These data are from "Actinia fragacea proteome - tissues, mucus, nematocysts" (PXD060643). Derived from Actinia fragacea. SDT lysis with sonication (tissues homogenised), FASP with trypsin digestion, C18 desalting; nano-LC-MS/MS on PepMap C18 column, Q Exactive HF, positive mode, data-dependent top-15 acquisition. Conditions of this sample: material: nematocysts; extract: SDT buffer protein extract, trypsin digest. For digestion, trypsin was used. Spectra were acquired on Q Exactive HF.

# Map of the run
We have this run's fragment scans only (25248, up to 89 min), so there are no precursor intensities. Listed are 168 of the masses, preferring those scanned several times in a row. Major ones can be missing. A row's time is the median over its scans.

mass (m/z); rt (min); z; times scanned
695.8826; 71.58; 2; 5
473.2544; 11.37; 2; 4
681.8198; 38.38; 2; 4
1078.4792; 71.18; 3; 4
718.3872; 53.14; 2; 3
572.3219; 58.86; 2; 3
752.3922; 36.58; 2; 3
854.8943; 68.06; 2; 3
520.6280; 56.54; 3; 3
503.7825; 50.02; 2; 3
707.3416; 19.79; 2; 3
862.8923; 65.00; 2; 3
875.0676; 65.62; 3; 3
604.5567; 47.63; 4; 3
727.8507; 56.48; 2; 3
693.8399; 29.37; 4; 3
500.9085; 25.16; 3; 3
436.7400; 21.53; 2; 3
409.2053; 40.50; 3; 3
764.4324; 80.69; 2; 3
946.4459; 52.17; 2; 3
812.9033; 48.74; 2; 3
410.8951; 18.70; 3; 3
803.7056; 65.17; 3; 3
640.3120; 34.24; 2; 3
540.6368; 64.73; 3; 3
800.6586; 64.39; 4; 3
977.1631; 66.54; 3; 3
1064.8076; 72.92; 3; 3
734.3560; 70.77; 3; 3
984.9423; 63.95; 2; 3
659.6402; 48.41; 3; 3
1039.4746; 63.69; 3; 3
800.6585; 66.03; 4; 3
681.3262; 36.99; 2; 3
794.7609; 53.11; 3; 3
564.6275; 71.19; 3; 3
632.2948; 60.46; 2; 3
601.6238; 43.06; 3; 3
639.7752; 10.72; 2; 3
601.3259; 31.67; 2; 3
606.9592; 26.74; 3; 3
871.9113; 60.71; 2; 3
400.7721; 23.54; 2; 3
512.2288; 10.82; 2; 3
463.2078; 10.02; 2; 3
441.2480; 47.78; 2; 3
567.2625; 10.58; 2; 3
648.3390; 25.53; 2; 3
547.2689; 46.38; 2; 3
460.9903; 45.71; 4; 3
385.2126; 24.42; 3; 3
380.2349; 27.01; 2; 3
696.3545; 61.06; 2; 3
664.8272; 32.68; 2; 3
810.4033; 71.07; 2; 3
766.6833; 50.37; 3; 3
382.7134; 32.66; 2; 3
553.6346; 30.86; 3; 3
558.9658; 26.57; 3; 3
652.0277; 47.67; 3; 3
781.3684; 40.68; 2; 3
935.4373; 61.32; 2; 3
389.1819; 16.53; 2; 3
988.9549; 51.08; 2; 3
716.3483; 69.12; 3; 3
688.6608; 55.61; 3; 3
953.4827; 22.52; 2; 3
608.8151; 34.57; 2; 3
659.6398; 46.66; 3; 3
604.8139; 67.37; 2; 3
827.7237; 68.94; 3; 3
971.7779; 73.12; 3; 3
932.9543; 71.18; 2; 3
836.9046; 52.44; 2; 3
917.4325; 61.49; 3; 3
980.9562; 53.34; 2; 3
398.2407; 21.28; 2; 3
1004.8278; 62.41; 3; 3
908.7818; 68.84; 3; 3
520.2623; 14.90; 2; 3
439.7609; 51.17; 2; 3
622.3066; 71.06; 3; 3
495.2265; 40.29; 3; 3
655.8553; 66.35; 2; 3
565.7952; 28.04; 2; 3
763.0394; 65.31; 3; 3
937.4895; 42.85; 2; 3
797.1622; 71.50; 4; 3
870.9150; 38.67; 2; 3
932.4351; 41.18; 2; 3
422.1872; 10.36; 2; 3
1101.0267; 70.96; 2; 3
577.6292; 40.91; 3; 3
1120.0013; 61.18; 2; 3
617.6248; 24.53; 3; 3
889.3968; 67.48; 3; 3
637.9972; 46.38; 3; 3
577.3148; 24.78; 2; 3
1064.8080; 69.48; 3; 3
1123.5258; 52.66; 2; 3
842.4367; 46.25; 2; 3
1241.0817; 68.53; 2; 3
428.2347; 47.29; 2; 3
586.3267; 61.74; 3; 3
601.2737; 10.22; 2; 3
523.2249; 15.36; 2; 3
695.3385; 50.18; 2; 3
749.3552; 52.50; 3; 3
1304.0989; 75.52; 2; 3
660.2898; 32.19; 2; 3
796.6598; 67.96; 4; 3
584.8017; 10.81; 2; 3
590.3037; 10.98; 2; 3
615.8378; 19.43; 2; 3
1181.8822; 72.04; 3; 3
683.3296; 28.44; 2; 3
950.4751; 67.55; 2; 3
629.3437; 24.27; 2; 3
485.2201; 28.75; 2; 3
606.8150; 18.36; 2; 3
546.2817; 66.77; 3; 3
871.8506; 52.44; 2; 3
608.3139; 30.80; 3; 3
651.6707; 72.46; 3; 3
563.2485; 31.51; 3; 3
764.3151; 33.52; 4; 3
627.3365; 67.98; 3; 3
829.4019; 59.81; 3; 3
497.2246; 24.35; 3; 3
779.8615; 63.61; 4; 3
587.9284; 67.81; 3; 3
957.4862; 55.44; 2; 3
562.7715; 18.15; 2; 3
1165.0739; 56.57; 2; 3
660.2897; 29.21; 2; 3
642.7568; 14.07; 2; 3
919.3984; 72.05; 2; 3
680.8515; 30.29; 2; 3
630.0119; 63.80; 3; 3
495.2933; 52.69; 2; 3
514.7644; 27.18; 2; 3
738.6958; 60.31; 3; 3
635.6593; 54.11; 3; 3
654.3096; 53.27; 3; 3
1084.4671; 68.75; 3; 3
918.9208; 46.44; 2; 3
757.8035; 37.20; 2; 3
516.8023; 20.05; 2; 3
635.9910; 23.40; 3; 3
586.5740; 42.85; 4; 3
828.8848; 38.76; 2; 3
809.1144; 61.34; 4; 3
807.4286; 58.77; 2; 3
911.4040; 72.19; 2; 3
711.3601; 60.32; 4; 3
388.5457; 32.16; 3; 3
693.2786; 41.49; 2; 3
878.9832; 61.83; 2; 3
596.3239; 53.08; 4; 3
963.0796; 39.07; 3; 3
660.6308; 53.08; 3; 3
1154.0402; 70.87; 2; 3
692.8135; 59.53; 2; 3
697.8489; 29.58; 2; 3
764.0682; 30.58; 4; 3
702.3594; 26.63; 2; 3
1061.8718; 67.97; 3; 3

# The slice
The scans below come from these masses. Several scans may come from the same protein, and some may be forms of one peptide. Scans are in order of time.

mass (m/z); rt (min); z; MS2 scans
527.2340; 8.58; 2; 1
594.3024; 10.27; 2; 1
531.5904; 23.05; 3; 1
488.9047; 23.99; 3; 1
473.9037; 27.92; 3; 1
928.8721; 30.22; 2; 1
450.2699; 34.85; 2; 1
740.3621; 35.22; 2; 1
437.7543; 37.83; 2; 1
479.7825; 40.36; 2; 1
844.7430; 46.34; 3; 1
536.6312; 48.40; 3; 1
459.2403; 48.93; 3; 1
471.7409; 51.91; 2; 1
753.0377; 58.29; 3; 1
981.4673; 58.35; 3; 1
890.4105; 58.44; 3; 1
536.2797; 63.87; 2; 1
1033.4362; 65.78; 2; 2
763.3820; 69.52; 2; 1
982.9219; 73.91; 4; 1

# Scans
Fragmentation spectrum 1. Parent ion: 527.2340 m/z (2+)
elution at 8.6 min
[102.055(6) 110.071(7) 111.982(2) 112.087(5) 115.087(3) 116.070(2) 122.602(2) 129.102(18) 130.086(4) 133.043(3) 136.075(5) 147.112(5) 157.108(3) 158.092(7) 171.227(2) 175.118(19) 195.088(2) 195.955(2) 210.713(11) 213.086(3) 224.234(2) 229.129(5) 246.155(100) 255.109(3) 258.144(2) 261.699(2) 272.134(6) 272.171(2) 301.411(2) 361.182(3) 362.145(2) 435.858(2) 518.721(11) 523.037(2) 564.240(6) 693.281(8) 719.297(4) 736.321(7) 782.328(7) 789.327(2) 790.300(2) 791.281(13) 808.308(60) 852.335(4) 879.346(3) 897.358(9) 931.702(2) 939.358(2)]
Fragment annotation: y1 = 175.118 | y2 = 246.155 | y3 = 361.182 | y6 = 782.328 | y7 = 897.358 | b2 = 272.134 | b4 = 564.240 | b5 = 693.281 | b6 = 808.308 | b7 = 879.346 | y1-H2O = 157.108 | y1-NH3 = 158.092 | y2-NH3 = 229.129 | b2-NH3 = 255.109 | b6-H2O = 790.300 | b6-NH3 = 791.281 | p-NH3++ = 518.721 | Imm-E = 102.055 | Imm-R-NH3 = 112.087 | Imm-Y = 136.075
Rank 1: RDYEEDAR
Reliability: 99%
Protein: Disks large homolog 1-like isoform X1 (LOC116289964, A0A6P8HAY6, Actinia tenebrosa)

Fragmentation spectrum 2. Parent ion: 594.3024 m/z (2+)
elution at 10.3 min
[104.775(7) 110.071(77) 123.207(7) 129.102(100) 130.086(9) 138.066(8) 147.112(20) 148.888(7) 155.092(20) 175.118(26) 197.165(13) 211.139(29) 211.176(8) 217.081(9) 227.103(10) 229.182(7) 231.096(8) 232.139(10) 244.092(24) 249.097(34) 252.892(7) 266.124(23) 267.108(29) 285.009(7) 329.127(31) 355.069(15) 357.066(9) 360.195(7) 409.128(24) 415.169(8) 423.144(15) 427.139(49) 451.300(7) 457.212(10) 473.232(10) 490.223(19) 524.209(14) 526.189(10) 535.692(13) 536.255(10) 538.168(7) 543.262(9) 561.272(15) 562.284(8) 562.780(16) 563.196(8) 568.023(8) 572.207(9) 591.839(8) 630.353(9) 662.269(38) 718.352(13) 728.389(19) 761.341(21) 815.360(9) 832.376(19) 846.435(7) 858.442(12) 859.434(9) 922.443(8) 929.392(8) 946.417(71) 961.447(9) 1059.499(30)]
Fragment annotation: y1 = 175.118 | y2 = 232.139 | y4 = 490.223 | y6 = 662.269 | y7 = 761.341 | y8 = 832.376 | y9 = 946.417 | y10 = 1059.499 | y9-NH3 = 929.392
Rank 1: KINAVGDEEGR
Reliability: 99%
Protein: Disks large homolog 1-like isoform X1 (LOC116289964, A0A6P8HAY6, Actinia tenebrosa)

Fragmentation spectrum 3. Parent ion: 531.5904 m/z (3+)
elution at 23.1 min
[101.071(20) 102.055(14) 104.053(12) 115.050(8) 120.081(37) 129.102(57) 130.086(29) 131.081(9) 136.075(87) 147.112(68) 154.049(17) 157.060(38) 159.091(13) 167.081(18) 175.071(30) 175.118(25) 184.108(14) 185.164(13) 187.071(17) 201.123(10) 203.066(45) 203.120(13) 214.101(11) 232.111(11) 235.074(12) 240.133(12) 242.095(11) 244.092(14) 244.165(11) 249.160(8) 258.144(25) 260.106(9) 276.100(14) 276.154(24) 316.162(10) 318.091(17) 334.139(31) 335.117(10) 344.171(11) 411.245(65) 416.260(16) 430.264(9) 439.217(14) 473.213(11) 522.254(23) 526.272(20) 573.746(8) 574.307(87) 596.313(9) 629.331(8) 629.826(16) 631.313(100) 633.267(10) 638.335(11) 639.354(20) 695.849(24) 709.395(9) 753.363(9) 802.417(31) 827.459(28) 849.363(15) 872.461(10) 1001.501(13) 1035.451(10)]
Fragment annotation: y1 = 147.112 | y2 = 276.154 | y3 = 439.217 | y9++ = 574.307 | y10++ = 638.335 | y11++ = 695.849 | y12++ = 753.363 | b2 = 203.066 | b3 = 318.091 | y1-H2O = 129.102 | y1-NH3 = 130.086 | y2-H2O = 258.144 | y10-H2O++ = 629.331 | y10-NH3++ = 629.826 | a2 = 175.071 | internal-PNRVE = 596.313 | internal-PNRVEI = 709.395 | Imm-Q = 101.071 | Imm-E = 102.055 | Imm-Y = 136.075
Rank 1: SDDQPNRVEIYEK
Reliability: 99%
Protein: Cytoplasmic FMR1-interacting protein (LOC116287220, A0A6P8HAN4, Actinia tenebrosa)

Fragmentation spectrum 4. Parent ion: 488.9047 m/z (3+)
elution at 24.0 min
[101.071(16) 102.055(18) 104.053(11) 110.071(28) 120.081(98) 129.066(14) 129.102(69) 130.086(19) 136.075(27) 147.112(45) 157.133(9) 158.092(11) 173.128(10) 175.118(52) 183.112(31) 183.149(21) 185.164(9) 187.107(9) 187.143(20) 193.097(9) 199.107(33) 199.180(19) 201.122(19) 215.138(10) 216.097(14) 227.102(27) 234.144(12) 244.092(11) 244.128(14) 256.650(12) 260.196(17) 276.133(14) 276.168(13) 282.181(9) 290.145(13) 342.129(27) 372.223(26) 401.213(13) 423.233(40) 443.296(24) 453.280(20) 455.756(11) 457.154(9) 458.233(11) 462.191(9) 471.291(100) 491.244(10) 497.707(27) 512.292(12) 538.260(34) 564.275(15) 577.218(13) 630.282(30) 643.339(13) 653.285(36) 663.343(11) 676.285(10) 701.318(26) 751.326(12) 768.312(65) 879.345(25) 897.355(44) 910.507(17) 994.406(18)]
Fragment annotation: y1 = 175.118 | y2 = 276.168 | y3 = 423.233 | y4 = 538.260 | y5 = 653.285 | y6 = 768.312 | y7 = 897.355 | y8 = 994.406 | y8++ = 497.707 | b4 = 372.223 | b5 = 471.291 | y1-NH3 = 158.092 | y7-H2O = 879.345 | b5-H2O = 453.280 | a5 = 443.296 | internal-PE-CO = 199.107 | internal-PE = 227.102 | internal-TAA = 244.128 | internal-PED = 342.129 | internal-PEDD = 457.154 | Imm-E = 102.055 | Imm-F = 120.081
Rank 1: KTAAVPEDDDFTR
Reliability: 99%
Protein: Disks large homolog 1-like isoform X1 (LOC116289964, A0A6P8HAY6, Actinia tenebrosa)

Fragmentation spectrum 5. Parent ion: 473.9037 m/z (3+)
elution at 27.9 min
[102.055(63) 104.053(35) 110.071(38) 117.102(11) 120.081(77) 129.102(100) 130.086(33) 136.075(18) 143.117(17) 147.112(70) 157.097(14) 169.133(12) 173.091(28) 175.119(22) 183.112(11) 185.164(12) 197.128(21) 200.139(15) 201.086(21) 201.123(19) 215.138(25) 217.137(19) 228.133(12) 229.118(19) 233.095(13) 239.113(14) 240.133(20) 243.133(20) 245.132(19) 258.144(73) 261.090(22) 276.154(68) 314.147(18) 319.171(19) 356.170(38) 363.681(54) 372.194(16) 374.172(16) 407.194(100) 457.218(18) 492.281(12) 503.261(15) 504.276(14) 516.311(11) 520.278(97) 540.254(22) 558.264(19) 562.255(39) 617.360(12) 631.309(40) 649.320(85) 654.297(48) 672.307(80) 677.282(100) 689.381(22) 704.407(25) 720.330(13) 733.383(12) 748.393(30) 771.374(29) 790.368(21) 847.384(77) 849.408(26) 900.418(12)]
Fragment annotation: y1 = 147.112 | y2 = 276.154 | y4 = 520.278 | y5 = 649.320 | b2 = 228.133 | b7 = 771.374 | b8 = 900.418 | y1-H2O = 129.102 | y1-NH3 = 130.086 | y2-H2O = 258.144 | y5-H2O = 631.309 | a2 = 200.139 | internal-EFP = 374.172 | Imm-E = 102.055 | Imm-F = 120.081
Rank 1: INDDLISEFPEK
Reliability: 90%
Protein: Disks large homolog 1-like isoform X1 (LOC116289964, A0A6P8HAY6, Actinia tenebrosa)

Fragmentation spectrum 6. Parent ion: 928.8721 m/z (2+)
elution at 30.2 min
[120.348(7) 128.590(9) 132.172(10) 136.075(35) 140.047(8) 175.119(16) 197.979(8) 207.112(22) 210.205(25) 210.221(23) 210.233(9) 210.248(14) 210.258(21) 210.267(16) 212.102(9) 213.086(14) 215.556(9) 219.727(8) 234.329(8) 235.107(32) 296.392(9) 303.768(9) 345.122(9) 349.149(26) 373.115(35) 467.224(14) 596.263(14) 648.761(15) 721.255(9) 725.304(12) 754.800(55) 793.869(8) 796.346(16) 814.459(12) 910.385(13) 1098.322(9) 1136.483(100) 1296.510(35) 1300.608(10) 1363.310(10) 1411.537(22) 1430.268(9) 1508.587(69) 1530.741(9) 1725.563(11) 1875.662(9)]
Fragment annotation: y1 = 175.119 | y3 = 467.224 | y4 = 596.263 | y5 = 725.304 | y6 = 796.346 | y7 = 910.385 | y9 = 1136.483 | y10 = 1296.510 | y10++ = 648.761 | y11 = 1411.537 | y12 = 1508.587 | y12++ = 754.800 | b2 = 235.107 | b3 = 349.149 | b6 = 721.255 | a2 = 207.112 | internal-NP = 212.102 | internal-PD = 213.086 | internal-PDC[Carbamidomethyl] = 373.115 | Imm-Y = 136.075
Rank 1: YANPDC[Carbamidomethyl]PENAEEYER
Reliability: 99%
Protein: Cytoplasmic FMR1-interacting protein (LOC116287220, A0A6P8HAN4, Actinia tenebrosa)

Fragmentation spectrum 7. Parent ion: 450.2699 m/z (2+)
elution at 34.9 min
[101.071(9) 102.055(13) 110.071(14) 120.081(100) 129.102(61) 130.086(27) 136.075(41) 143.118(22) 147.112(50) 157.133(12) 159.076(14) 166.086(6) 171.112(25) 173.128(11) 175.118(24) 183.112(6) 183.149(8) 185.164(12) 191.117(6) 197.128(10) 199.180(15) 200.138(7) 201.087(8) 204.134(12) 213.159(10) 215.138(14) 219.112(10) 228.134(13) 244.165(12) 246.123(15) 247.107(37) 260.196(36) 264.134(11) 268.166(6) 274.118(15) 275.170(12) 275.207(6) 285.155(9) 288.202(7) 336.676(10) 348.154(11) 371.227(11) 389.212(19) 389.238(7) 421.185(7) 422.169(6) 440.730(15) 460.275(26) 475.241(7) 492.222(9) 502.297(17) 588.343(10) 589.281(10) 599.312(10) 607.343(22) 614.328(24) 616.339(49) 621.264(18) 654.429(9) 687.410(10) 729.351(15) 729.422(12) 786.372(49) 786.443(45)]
Fragment annotation: y1 = 147.112 | y2 = 204.134 | y3 = 275.170 | y4 = 389.212 | y5 = 502.297 | y6 = 616.339 | y7 = 729.422 | y8 = 786.443 | b2 = 171.112 | y1-H2O = 129.102 | y1-NH3 = 130.086 | y6-NH3 = 599.312 | a2 = 143.118 | internal-GIN = 285.155
Rank 1: LGINLNAGK
Reliability: 99%
Protein: Cytoplasmic FMR1-interacting protein (LOC116287220, A0A6P8HAN4, Actinia tenebrosa)

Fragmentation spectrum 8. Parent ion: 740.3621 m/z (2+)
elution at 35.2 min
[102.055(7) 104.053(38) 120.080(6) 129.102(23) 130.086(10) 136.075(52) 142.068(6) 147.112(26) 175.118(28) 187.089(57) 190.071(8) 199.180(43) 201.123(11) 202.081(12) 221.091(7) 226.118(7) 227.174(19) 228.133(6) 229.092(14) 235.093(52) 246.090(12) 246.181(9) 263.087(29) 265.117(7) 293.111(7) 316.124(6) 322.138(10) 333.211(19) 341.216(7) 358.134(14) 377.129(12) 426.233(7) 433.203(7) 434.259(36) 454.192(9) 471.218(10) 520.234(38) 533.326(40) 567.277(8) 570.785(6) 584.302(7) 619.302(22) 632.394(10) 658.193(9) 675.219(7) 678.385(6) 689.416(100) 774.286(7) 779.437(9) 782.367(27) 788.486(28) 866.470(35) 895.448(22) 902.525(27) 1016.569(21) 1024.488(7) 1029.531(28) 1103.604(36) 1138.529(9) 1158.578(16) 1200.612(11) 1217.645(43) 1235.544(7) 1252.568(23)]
Fragment annotation: y1 = 147.112 | y2 = 246.181 | y3 = 333.211 | y4 = 434.259 | y5 = 533.326 | y6 = 632.394 | y7 = 689.416 | y8 = 788.486 | y9 = 902.525 | y10 = 1016.569 | y11 = 1103.604 | y12 = 1217.645 | b2 = 263.087 | b3 = 377.129 | y1-H2O = 129.102 | y1-NH3 = 130.086 | y12-NH3 = 1200.612 | b6-NH3 = 675.219 | b7-NH3 = 774.286 | a2 = 235.093 | internal-VT = 201.123 | internal-NS = 202.081 | internal-NN = 229.092 | internal-MN = 246.090 | internal-NSN = 316.124 | Imm-M = 104.053
Rank 1: MMNSNNVGVVTSVK
Reliability: 90%
Protein: Disks large homolog 1-like isoform X1 (LOC116289964, A0A6P8HAY6, Actinia tenebrosa)

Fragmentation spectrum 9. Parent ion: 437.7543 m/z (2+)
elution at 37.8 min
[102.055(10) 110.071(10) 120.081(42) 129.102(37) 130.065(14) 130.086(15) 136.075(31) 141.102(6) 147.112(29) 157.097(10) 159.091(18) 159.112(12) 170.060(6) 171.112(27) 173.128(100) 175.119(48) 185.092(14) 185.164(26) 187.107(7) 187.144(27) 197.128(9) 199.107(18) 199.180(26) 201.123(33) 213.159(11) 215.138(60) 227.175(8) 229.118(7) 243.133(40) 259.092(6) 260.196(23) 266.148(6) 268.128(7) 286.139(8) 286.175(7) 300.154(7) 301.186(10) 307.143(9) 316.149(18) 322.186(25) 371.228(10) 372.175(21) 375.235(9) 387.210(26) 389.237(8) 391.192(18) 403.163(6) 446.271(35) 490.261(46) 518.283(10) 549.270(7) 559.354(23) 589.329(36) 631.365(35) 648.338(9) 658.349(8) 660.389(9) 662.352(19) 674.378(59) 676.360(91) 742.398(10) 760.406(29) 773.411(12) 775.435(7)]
Fragment annotation: y1 = 175.119 | y3 = 375.235 | y4 = 446.271 | y5 = 559.354 | y6 = 674.378 | b2 = 201.123 | b3 = 316.149 | a2 = 173.128 | internal-DIA = 300.154
Rank 1: SLDIAISR
Reliability: 90%
Protein: Cytoplasmic FMR1-interacting protein (LOC116287220, A0A6P8HAN4, Actinia tenebrosa)
Probably co-isolated: IELEELK (2+, m/z 437.25): y1 = 147.112 | b2 = 243.133 | y2 = 260.196 | y3 = 389.237 | y4 = 518.283 | y5 = 631.365 | y6 = 760.406

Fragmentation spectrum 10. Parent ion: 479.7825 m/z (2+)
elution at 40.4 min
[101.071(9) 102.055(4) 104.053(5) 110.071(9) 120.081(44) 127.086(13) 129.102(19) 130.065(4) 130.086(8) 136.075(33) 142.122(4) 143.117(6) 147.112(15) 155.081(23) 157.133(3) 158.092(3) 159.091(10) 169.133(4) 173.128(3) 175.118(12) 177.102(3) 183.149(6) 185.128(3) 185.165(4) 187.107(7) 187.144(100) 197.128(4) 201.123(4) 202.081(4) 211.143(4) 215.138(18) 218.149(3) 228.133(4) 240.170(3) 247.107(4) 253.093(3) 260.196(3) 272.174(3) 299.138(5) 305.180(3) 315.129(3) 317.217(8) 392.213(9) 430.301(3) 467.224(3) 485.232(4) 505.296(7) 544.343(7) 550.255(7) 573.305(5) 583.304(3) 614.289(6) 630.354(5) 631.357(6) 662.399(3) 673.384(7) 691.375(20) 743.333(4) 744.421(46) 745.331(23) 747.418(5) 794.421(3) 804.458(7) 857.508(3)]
Fragment annotation: y1 = 147.112 | y2 = 260.196 | y3 = 317.217 | y4 = 430.301 | y5 = 544.343 | y6 = 673.384 | y7 = 744.421 | y8 = 857.508 | b2 = 215.138 | y1-H2O = 129.102 | y1-NH3 = 130.086 | b2-H2O = 197.128 | a2 = 187.144 | internal-AEN = 315.129 | Imm-E = 102.055
Rank 1: TLAENLGLK
Reliability: 99%
Protein: small monomeric GTPase (LOC116290993, A0A6P8HC22, Actinia tenebrosa)
Probably co-isolated: GPIWLSSAK (2+, m/z 479.77): b2 = 155.081 | y2 = 218.149 | y3 = 305.180 | y4 = 392.213 | y5 = 505.296 | y6 = 691.375 | y7 = 804.458

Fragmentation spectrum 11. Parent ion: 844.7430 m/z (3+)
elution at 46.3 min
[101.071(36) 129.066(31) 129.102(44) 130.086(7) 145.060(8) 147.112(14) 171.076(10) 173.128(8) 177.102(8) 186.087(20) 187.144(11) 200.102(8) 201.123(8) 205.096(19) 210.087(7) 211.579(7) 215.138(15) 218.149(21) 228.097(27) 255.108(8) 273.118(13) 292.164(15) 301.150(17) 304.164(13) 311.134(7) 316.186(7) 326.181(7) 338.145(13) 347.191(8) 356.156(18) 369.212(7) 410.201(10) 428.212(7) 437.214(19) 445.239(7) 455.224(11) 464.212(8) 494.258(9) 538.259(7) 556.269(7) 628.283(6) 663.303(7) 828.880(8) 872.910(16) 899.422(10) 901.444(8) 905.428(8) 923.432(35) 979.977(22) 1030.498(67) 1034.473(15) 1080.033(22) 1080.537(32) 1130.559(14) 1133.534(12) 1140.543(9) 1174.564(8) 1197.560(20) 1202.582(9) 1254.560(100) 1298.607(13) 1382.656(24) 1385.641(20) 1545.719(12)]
Fragment annotation: y1 = 147.112 | y2 = 218.149 | y3 = 347.191 | y4 = 494.258 | y7 = 899.422 | y10 = 1254.560 | y11 = 1382.656 | y12 = 1545.719 | y14++ = 872.910 | y15++ = 923.432 | y16++ = 979.977 | y17++ = 1030.498 | y18++ = 1080.033 | y19++ = 1130.559 | y21++ = 1202.582 | b2 = 129.066 | b3 = 186.087 | b4 = 273.118 | y1-H2O = 129.102 | y1-NH3 = 130.086 | y2-NH3 = 201.123 | y13-NH3++ = 828.880 | b4-H2O = 255.108 | b5-H2O = 356.156 | b6-H2O = 455.224 | b7-H2O = 556.269 | b12-NH3 = 1133.534 | a2 = 101.071 | internal-GS = 145.060 | internal-TI-CO = 187.144 | internal-AQ = 200.102 | internal-TI = 215.138 | internal-YK = 292.164 | internal-TAQ = 301.150 | internal-TIT = 316.186 | internal-TAQY = 464.212 | y18++ isotope = 1080.537
Rank 1: GAGSTVTITAQYKPEEYNQFEAK
Reliability: 99%
Protein: Disks large homolog 1-like isoform X1 (LOC116289964, A0A6P8HAY6, Actinia tenebrosa)

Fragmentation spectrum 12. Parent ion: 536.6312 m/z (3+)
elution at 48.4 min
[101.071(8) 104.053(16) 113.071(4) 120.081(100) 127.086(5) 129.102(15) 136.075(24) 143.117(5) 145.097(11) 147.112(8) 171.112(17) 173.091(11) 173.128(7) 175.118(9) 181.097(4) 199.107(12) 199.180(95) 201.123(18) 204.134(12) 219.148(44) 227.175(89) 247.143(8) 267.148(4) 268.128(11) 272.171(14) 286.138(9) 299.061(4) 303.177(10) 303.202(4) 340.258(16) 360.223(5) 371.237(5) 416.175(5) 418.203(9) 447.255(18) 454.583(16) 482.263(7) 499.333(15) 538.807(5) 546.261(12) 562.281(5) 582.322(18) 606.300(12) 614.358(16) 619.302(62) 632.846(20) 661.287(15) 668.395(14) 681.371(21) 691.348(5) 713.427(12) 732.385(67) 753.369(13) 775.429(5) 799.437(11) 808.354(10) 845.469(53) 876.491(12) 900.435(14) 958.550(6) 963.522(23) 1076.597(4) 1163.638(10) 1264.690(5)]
Fragment annotation: y1 = 175.118 | y2 = 272.171 | y3 = 371.237 | y4 = 499.333 | y5 = 614.358 | y6 = 713.427 | y7 = 876.491 | y8 = 963.522 | y8++ = 482.263 | y9 = 1076.597 | y9++ = 538.807 | y10 = 1163.638 | y10++ = 582.322 | y11 = 1264.690 | y11++ = 632.846 | y12++ = 681.371 | y12+++ = 454.583 | b2 = 247.143 | b7 = 732.385 | a2 = 219.148 | internal-PTS-H2O = 268.128 | internal-PTS = 286.138 | Imm-F = 120.081 | Imm-Y = 136.075
Rank 1: FVPTSLSYVDKVPR
Reliability: 99%
Protein: Cytoplasmic FMR1-interacting protein (LOC116287220, A0A6P8HAN4, Actinia tenebrosa)
Probably co-isolated: KPELSLMFDQDAGR (3+, m/z 536.27): y3 = 303.177 | y4 = 418.203 | y5 = 546.261 | y6 = 661.287 | b6 = 668.395 | b7 = 799.437 | y7 = 808.354

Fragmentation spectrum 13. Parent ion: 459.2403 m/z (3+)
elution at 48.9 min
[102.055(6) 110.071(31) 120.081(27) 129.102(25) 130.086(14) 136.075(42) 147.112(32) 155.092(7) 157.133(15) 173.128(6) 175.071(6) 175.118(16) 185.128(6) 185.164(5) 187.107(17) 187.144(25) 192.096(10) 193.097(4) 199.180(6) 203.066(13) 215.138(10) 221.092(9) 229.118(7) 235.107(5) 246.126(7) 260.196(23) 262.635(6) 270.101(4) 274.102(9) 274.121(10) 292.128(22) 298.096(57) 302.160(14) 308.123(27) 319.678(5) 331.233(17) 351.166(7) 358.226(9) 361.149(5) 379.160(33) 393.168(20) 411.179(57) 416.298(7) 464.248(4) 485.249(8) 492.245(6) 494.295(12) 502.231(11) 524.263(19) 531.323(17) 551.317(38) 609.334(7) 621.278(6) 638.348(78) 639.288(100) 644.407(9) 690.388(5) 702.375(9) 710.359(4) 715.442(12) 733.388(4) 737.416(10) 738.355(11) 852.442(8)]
Fragment annotation: y1 = 147.112 | y2 = 260.196 | y3 = 331.233 | y4 = 494.295 | y5 = 551.317 | y6 = 638.348 | y6++ = 319.678 | y7 = 737.416 | y8 = 852.442 | b2 = 298.096 | b3 = 411.179 | b4 = 524.263 | b4++ = 262.635 | b5 = 639.288 | b6 = 738.355 | y1-H2O = 129.102 | y1-NH3 = 130.086 | b3-H2O = 393.168 | b5-H2O = 621.278 | a2 = 270.101 | a6 = 710.359 | internal-AI-CO = 157.133 | internal-AI = 185.128 | internal-VS = 187.107 | internal-GY-CO = 193.097 | internal-GY = 221.092 | internal-LD = 229.118 | internal-YA = 235.107 | internal-C[Carbamidomethyl]I-CO = 246.126 | internal-C[Carbamidomethyl]I = 274.121 | internal-GYA = 292.128 | internal-SGY = 308.123 | internal-SGYA = 379.160 | internal-C[Carbamidomethyl]ILD = 502.231 | Imm-H = 110.071 | Imm-Y = 136.075
Rank 1: HC[Carbamidomethyl]ILDVSGYAIK
Reliability: 99%
Protein: Disks large homolog 1-like isoform X1 (LOC116289964, A0A6P8HAY6, Actinia tenebrosa)

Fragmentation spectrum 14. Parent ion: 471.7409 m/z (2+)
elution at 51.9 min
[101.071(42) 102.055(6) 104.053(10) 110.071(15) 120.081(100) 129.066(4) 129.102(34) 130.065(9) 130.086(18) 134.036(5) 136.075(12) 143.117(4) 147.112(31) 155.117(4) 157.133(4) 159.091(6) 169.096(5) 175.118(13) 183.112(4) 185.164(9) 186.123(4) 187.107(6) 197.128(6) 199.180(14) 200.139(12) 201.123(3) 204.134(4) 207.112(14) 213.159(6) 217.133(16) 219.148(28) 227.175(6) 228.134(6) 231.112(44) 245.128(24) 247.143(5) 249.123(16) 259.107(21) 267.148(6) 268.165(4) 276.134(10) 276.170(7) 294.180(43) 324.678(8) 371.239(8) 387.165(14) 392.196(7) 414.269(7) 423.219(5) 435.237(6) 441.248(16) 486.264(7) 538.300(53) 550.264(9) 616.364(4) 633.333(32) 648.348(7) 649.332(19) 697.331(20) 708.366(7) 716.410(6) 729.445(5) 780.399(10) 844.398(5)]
Fragment annotation: y1 = 147.112 | y2 = 294.180 | y3 = 441.248 | y4 = 538.300 | y1-H2O = 129.102 | y1-NH3 = 130.086 | y2-H2O = 276.170 | y5-NH3 = 649.332 | b2-H2O = 259.107 | b3-H2O = 387.165 | a1 = 102.055 | a2 = 249.123 | internal-PFF = 392.196 | Imm-Q = 101.071 | Imm-F = 120.081
Rank 1: EFQPFFK
Reliability: 85%
Protein: Peroxiredoxin-like 2A (LOC116306815, A0A6P8J5V8, Actinia tenebrosa)

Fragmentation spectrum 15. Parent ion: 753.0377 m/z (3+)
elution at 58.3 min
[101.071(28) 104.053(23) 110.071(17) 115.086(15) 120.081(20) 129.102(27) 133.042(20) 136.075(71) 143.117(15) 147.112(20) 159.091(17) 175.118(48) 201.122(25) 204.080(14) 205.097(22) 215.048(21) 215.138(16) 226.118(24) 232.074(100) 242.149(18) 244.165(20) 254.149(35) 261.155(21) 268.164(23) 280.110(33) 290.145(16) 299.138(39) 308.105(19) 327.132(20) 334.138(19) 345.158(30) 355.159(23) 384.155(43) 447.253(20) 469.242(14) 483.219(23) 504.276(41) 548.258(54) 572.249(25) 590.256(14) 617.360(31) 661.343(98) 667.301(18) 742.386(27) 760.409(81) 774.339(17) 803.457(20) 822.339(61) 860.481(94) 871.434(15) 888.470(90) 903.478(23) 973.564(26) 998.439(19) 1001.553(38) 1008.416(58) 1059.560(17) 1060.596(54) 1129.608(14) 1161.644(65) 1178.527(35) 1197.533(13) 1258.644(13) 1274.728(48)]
Fragment annotation: y1 = 175.118 | y4 = 548.258 | y5 = 661.343 | y6 = 760.409 | y7 = 888.470 | y8 = 1001.553 | y9 = 1129.608 | y10 = 1258.644 | y12++ = 742.386 | b6 = 590.256 | b8 = 774.339 | y7-NH3 = 871.434 | b3-H2O = 268.164 | b6-H2O = 572.249 | internal-PQE = 355.159 | internal-PQEQ = 483.219 | internal-PSPQEQ = 667.301 | Imm-Q = 101.071 | Imm-C(cam) = 133.042
Rank 1: ATLSGC[Carbamidomethyl]PSPQEQLQVLNC[Carbamidomethyl]VR
Reliability: 99%
Protein: Protein HID1-like (LOC116308631, A0A6P8J5J1, Actinia tenebrosa)

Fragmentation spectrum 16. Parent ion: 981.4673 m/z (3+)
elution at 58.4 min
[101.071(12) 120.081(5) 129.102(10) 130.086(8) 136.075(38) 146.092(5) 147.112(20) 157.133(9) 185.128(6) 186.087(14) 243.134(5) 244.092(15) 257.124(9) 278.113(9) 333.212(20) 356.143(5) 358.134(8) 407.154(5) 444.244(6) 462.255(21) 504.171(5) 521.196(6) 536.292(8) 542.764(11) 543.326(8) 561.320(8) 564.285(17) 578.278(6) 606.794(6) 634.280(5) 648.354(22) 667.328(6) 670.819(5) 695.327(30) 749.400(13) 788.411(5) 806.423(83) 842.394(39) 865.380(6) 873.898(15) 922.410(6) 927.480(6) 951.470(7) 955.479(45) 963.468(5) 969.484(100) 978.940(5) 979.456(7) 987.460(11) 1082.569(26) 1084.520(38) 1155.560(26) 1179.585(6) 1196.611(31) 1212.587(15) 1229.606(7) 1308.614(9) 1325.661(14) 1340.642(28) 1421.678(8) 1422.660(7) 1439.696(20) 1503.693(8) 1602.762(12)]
Fragment annotation: y1 = 147.112 | y3 = 333.212 | y4 = 462.255 | y5 = 561.320 | y6 = 648.354 | y7 = 749.400 | y8 = 806.423 | y9 = 969.484 | y10 = 1082.569 | y11 = 1196.611 | y12 = 1325.661 | y13 = 1439.696 | y14 = 1602.762 | b2 = 185.128 | b5 = 564.285 | b6 = 695.327 | b7 = 842.394 | b8 = 955.479 | b9 = 1084.520 | b9++ = 542.764 | b10 = 1155.560 | b10++ = 578.278 | b11 = 1212.587 | b11++ = 606.794 | b12 = 1340.642 | b12++ = 670.819 | b13 = 1503.693 | b15++ = 873.898 | b17++ = 987.460 | y1-H2O = 129.102 | y1-NH3 = 130.086 | y4-H2O = 444.244 | y8-H2O = 788.411 | y9-H2O = 951.470 | y11-NH3 = 1179.585 | y13-H2O = 1421.678 | y13-NH3 = 1422.660 | b15-NH3++ = 865.380 | b16-NH3++ = 922.410 | b17-NH3++ = 978.940 | a2 = 157.133 | a5 = 536.292 | a6 = 667.328 | a8 = 927.480 | internal-GQ = 186.087 | internal-IE = 243.134 | internal-NE = 244.092 | internal-AGQ = 257.124 | internal-YN = 278.113 | internal-NEN = 358.134 | internal-YNE = 407.154 | internal-YNEN = 521.196 | Imm-Q = 101.071 | Imm-F = 120.081 | Imm-Y = 136.075
Rank 1: AIQNHMFIEAGQYNENLYGTSVESVK
Reliability: 99%
Protein: Disks large homolog 1-like isoform X1 (LOC116289964, A0A6P8HAY6, Actinia tenebrosa)

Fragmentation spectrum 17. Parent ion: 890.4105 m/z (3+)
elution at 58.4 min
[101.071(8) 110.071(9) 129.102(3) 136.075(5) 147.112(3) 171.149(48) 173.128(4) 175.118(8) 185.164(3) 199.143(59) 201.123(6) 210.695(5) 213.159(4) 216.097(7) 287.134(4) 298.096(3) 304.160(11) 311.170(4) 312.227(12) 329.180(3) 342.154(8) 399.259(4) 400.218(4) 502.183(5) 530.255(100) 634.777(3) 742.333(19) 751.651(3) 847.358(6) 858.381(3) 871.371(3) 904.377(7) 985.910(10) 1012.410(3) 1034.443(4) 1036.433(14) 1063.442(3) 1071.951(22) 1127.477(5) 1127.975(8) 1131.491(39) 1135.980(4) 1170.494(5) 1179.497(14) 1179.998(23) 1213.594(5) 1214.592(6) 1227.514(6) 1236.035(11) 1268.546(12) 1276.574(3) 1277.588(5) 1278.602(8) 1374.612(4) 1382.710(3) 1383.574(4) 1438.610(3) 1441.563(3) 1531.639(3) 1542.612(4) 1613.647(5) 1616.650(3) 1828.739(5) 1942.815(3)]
Fragment annotation: y1 = 175.118 | y2 = 304.160 | y4 = 530.255 | y6 = 742.333 | y7 = 871.371 | y8 = 1034.443 | y9 = 1131.491 | y10 = 1268.546 | y10++ = 634.777 | y11 = 1383.574 | y13++ = 847.358 | y14++ = 904.377 | y15++ = 985.910 | y16++ = 1036.433 | y17++ = 1071.951 | y18++ = 1135.980 | y19++ = 1179.497 | y20++ = 1236.035 | b2 = 199.143 | b3 = 312.227 | b4 = 399.259 | y2-NH3 = 287.134 | y17-NH3++ = 1063.442 | y18-NH3++ = 1127.477 | y19-H2O++ = 1170.494 | y20-NH3++ = 1227.514 | y21-H2O++ = 1276.574 | a2 = 171.149 | internal-LS-CO = 173.128 | internal-VL-CO = 185.164 | internal-LS = 201.123 | internal-VL = 213.159 | internal-SQ = 216.097 | internal-LSQ-H2O = 311.170 | internal-LSQ = 329.180 | internal-LSQA = 400.218 | Imm-Q = 101.071 | Imm-H = 110.071 | Imm-Y = 136.075 | y18-NH3++ isotope = 1127.975 | y19++ isotope = 1179.998
Rank 1: VVLSQATYNYFDHPYEPDPEER
Reliability: 99%
Protein: beta-N-acetylhexosaminidase (LOC116300354, A0A6P8IC66, Actinia tenebrosa)

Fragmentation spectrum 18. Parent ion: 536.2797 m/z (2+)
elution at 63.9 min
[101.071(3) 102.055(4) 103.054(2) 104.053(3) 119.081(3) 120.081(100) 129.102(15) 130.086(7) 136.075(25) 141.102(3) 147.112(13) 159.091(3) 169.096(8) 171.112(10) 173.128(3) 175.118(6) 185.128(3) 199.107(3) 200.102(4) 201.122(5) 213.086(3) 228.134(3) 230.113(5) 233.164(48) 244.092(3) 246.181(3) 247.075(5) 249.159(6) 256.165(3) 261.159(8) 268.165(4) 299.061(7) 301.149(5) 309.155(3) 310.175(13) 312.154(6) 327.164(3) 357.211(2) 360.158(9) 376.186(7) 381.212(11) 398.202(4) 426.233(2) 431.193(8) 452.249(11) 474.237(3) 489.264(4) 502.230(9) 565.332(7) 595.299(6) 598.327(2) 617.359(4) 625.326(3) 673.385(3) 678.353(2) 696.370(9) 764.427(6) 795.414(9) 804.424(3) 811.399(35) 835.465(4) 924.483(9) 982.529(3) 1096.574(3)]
Fragment annotation: y1 = 147.112 | y2 = 310.175 | y3 = 381.212 | y4 = 452.249 | y5 = 565.332 | y6 = 696.370 | y7 = 811.399 | y8 = 924.483 | b2 = 261.159 | b3 = 376.186 | y1-H2O = 129.102 | y1-NH3 = 130.086 | a2 = 233.164 | internal-LA = 185.128 | internal-DM = 247.075 | internal-LAA = 256.165 | internal-LDM = 360.158 | internal-DMLA = 431.193 | Imm-M = 104.053 | Imm-F = 120.081 | Imm-Y = 136.075
Rank 1: FLDMLAAYK
Reliability: 99%
Protein: beta-N-acetylhexosaminidase (LOC116300354, A0A6P8IC66, Actinia tenebrosa)

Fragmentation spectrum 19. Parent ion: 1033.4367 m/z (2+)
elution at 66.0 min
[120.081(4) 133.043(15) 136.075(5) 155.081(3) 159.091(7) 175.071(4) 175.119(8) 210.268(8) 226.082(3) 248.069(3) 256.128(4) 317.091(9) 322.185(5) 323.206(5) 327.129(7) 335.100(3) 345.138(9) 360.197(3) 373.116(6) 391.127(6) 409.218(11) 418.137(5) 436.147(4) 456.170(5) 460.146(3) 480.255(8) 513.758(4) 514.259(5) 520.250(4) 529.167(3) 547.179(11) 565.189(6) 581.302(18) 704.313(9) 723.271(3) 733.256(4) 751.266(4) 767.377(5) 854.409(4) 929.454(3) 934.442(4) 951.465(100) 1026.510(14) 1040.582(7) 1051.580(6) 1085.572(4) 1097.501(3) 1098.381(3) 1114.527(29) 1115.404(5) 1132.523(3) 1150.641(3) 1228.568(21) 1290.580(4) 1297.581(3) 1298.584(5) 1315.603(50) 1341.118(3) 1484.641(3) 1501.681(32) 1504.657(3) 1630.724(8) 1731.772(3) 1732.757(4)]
Fragment annotation: no assignments
Rank 1: no reliable match

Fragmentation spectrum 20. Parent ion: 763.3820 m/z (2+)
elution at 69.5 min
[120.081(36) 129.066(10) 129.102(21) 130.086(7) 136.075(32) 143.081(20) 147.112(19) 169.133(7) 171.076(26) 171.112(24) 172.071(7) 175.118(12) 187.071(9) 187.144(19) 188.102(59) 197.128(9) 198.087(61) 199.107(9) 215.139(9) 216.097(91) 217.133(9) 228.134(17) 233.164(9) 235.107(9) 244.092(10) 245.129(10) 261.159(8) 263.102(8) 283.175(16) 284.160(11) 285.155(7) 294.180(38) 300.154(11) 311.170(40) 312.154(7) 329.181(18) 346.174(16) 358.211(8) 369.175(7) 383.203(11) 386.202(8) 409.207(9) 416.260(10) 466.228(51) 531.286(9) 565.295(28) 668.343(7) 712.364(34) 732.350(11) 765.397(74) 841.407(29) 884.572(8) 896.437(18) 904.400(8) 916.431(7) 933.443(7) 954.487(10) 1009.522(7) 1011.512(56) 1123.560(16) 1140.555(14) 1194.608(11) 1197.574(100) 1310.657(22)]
Fragment annotation: y1 = 147.112 | y2 = 294.180 | y3 = 409.207 | y4 = 466.228 | y5 = 565.295 | y6 = 712.364 | y7 = 841.407 | y8 = 954.487 | y9 = 1011.512 | y10 = 1140.555 | y11 = 1197.574 | y12 = 1310.657 | b2 = 216.097 | b3 = 329.181 | b4 = 386.202 | y1-H2O = 129.102 | y1-NH3 = 130.086 | b2-H2O = 198.087 | b3-H2O = 311.170 | b3-NH3 = 312.154 | b4-NH3 = 369.175 | a2 = 188.102 | internal-IG = 171.112 | internal-GE = 187.071 | internal-TI-CO = 187.144 | internal-TI-H2O = 197.128 | internal-TI = 215.139 | internal-DF-CO = 235.107 | internal-GEG = 244.092 | internal-DF = 263.102 | internal-IGE = 300.154 | Imm-F = 120.081
Rank 1: NTIGEGLEFVGDFK
Reliability: 99%
Protein: beta-N-acetylhexosaminidase (LOC116300354, A0A6P8IC66, Actinia tenebrosa)
Probably co-isolated: TPFLMAGTNYANLMPHDLQR (3+, m/z 764.04): y1 = 175.118 | b2 = 199.107 | b3 = 346.174 | y3 = 416.260 | y4 = 531.286 | y5 = 668.343 | y6 = 765.397 | y7 = 896.437 | b9 = 933.443 | y8 = 1009.522 | y9 = 1123.560 | y10 = 1194.608

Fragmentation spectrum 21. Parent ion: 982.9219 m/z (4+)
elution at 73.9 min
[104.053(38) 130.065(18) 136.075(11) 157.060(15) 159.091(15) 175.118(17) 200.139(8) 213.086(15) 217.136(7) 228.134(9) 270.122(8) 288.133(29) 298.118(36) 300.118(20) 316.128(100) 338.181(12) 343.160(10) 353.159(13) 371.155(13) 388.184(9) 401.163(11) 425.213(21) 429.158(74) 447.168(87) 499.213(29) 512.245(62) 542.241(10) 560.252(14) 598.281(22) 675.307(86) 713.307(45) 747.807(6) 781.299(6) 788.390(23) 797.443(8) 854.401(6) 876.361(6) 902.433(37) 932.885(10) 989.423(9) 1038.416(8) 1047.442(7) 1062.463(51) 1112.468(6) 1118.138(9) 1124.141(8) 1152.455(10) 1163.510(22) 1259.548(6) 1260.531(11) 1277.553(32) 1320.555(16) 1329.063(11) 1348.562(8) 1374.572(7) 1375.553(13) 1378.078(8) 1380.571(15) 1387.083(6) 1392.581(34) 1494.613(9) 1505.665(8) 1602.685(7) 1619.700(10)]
Fragment annotation: no assignments
Rank 1: not identified

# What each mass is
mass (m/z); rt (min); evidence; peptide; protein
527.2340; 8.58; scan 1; RDYEEDAR; Disks large homolog 1-like isoform X1 (A0A6P8HAY6)
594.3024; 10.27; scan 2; KINAVGDEEGR; Disks large homolog 1-like isoform X1 (A0A6P8HAY6)
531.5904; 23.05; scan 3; SDDQPNRVEIYEK; Cytoplasmic FMR1-interacting protein (A0A6P8HAN4)
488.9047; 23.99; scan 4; KTAAVPEDDDFTR; Disks large homolog 1-like isoform X1 (A0A6P8HAY6)
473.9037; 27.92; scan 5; INDDLISEFPEK; Disks large homolog 1-like isoform X1 (A0A6P8HAY6)
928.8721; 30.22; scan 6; YANPDC[Carbamidomethyl]PENAEEYER; Cytoplasmic FMR1-interacting protein (A0A6P8HAN4)
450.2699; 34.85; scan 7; LGINLNAGK; Cytoplasmic FMR1-interacting protein (A0A6P8HAN4)
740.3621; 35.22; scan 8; MMNSNNVGVVTSVK; Disks large homolog 1-like isoform X1 (A0A6P8HAY6)
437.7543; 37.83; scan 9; SLDIAISR; Cytoplasmic FMR1-interacting protein (A0A6P8HAN4)
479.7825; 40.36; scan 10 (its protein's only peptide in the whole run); TLAENLGLK; small monomeric GTPase (A0A6P8HC22) (rests on one peptide)
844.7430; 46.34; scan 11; GAGSTVTITAQYKPEEYNQFEAK; Disks large homolog 1-like isoform X1 (A0A6P8HAY6)
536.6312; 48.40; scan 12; FVPTSLSYVDKVPR; Cytoplasmic FMR1-interacting protein (A0A6P8HAN4)
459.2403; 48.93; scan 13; HC[Carbamidomethyl]ILDVSGYAIK; Disks large homolog 1-like isoform X1 (A0A6P8HAY6)
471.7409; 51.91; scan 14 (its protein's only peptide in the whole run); EFQPFFK; Peroxiredoxin-like 2A (A0A6P8J5V8) (rests on one peptide)
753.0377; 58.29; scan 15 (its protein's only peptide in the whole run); ATLSGC[Carbamidomethyl]PSPQEQLQVLNC[Carbamidomethyl]VR; Protein HID1-like (A0A6P8J5J1) (rests on one peptide)
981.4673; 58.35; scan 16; AIQNHMFIEAGQYNENLYGTSVESVK; Disks large homolog 1-like isoform X1 (A0A6P8HAY6)
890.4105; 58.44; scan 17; VVLSQATYNYFDHPYEPDPEER; beta-N-acetylhexosaminidase (A0A6P8IC66)
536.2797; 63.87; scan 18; FLDMLAAYK; beta-N-acetylhexosaminidase (A0A6P8IC66)
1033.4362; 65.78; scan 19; unknown; -
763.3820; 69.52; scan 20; NTIGEGLEFVGDFK; beta-N-acetylhexosaminidase (A0A6P8IC66)
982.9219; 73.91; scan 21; unknown; -

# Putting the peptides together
- Scans 1, 2, 4, 5, 8, 11, 13 and 16: 8 peptides of Disks large homolog 1-like isoform X1 (LOC116289964, A0A6P8HAY6, Actinia tenebrosa). These scans cover residues 409-421, 493-515, 523-536, 583-593, 710-721, 734-741, 755-780 and 795-806 of its 894 residues.
- Scans 3, 6, 7, 9 and 12: 5 peptides of Cytoplasmic FMR1-interacting protein (LOC116287220, A0A6P8HAN4, Actinia tenebrosa). These scans cover residues 95-107, 423-437, 733-741, 781-788 and 866-879 of its 1253 residues.
- Scans 17, 18 and 20: 3 peptides of beta-N-acetylhexosaminidase (LOC116300354, A0A6P8IC66, Actinia tenebrosa). These scans cover residues 161-174, 362-370 and 639-660 of its 892 residues.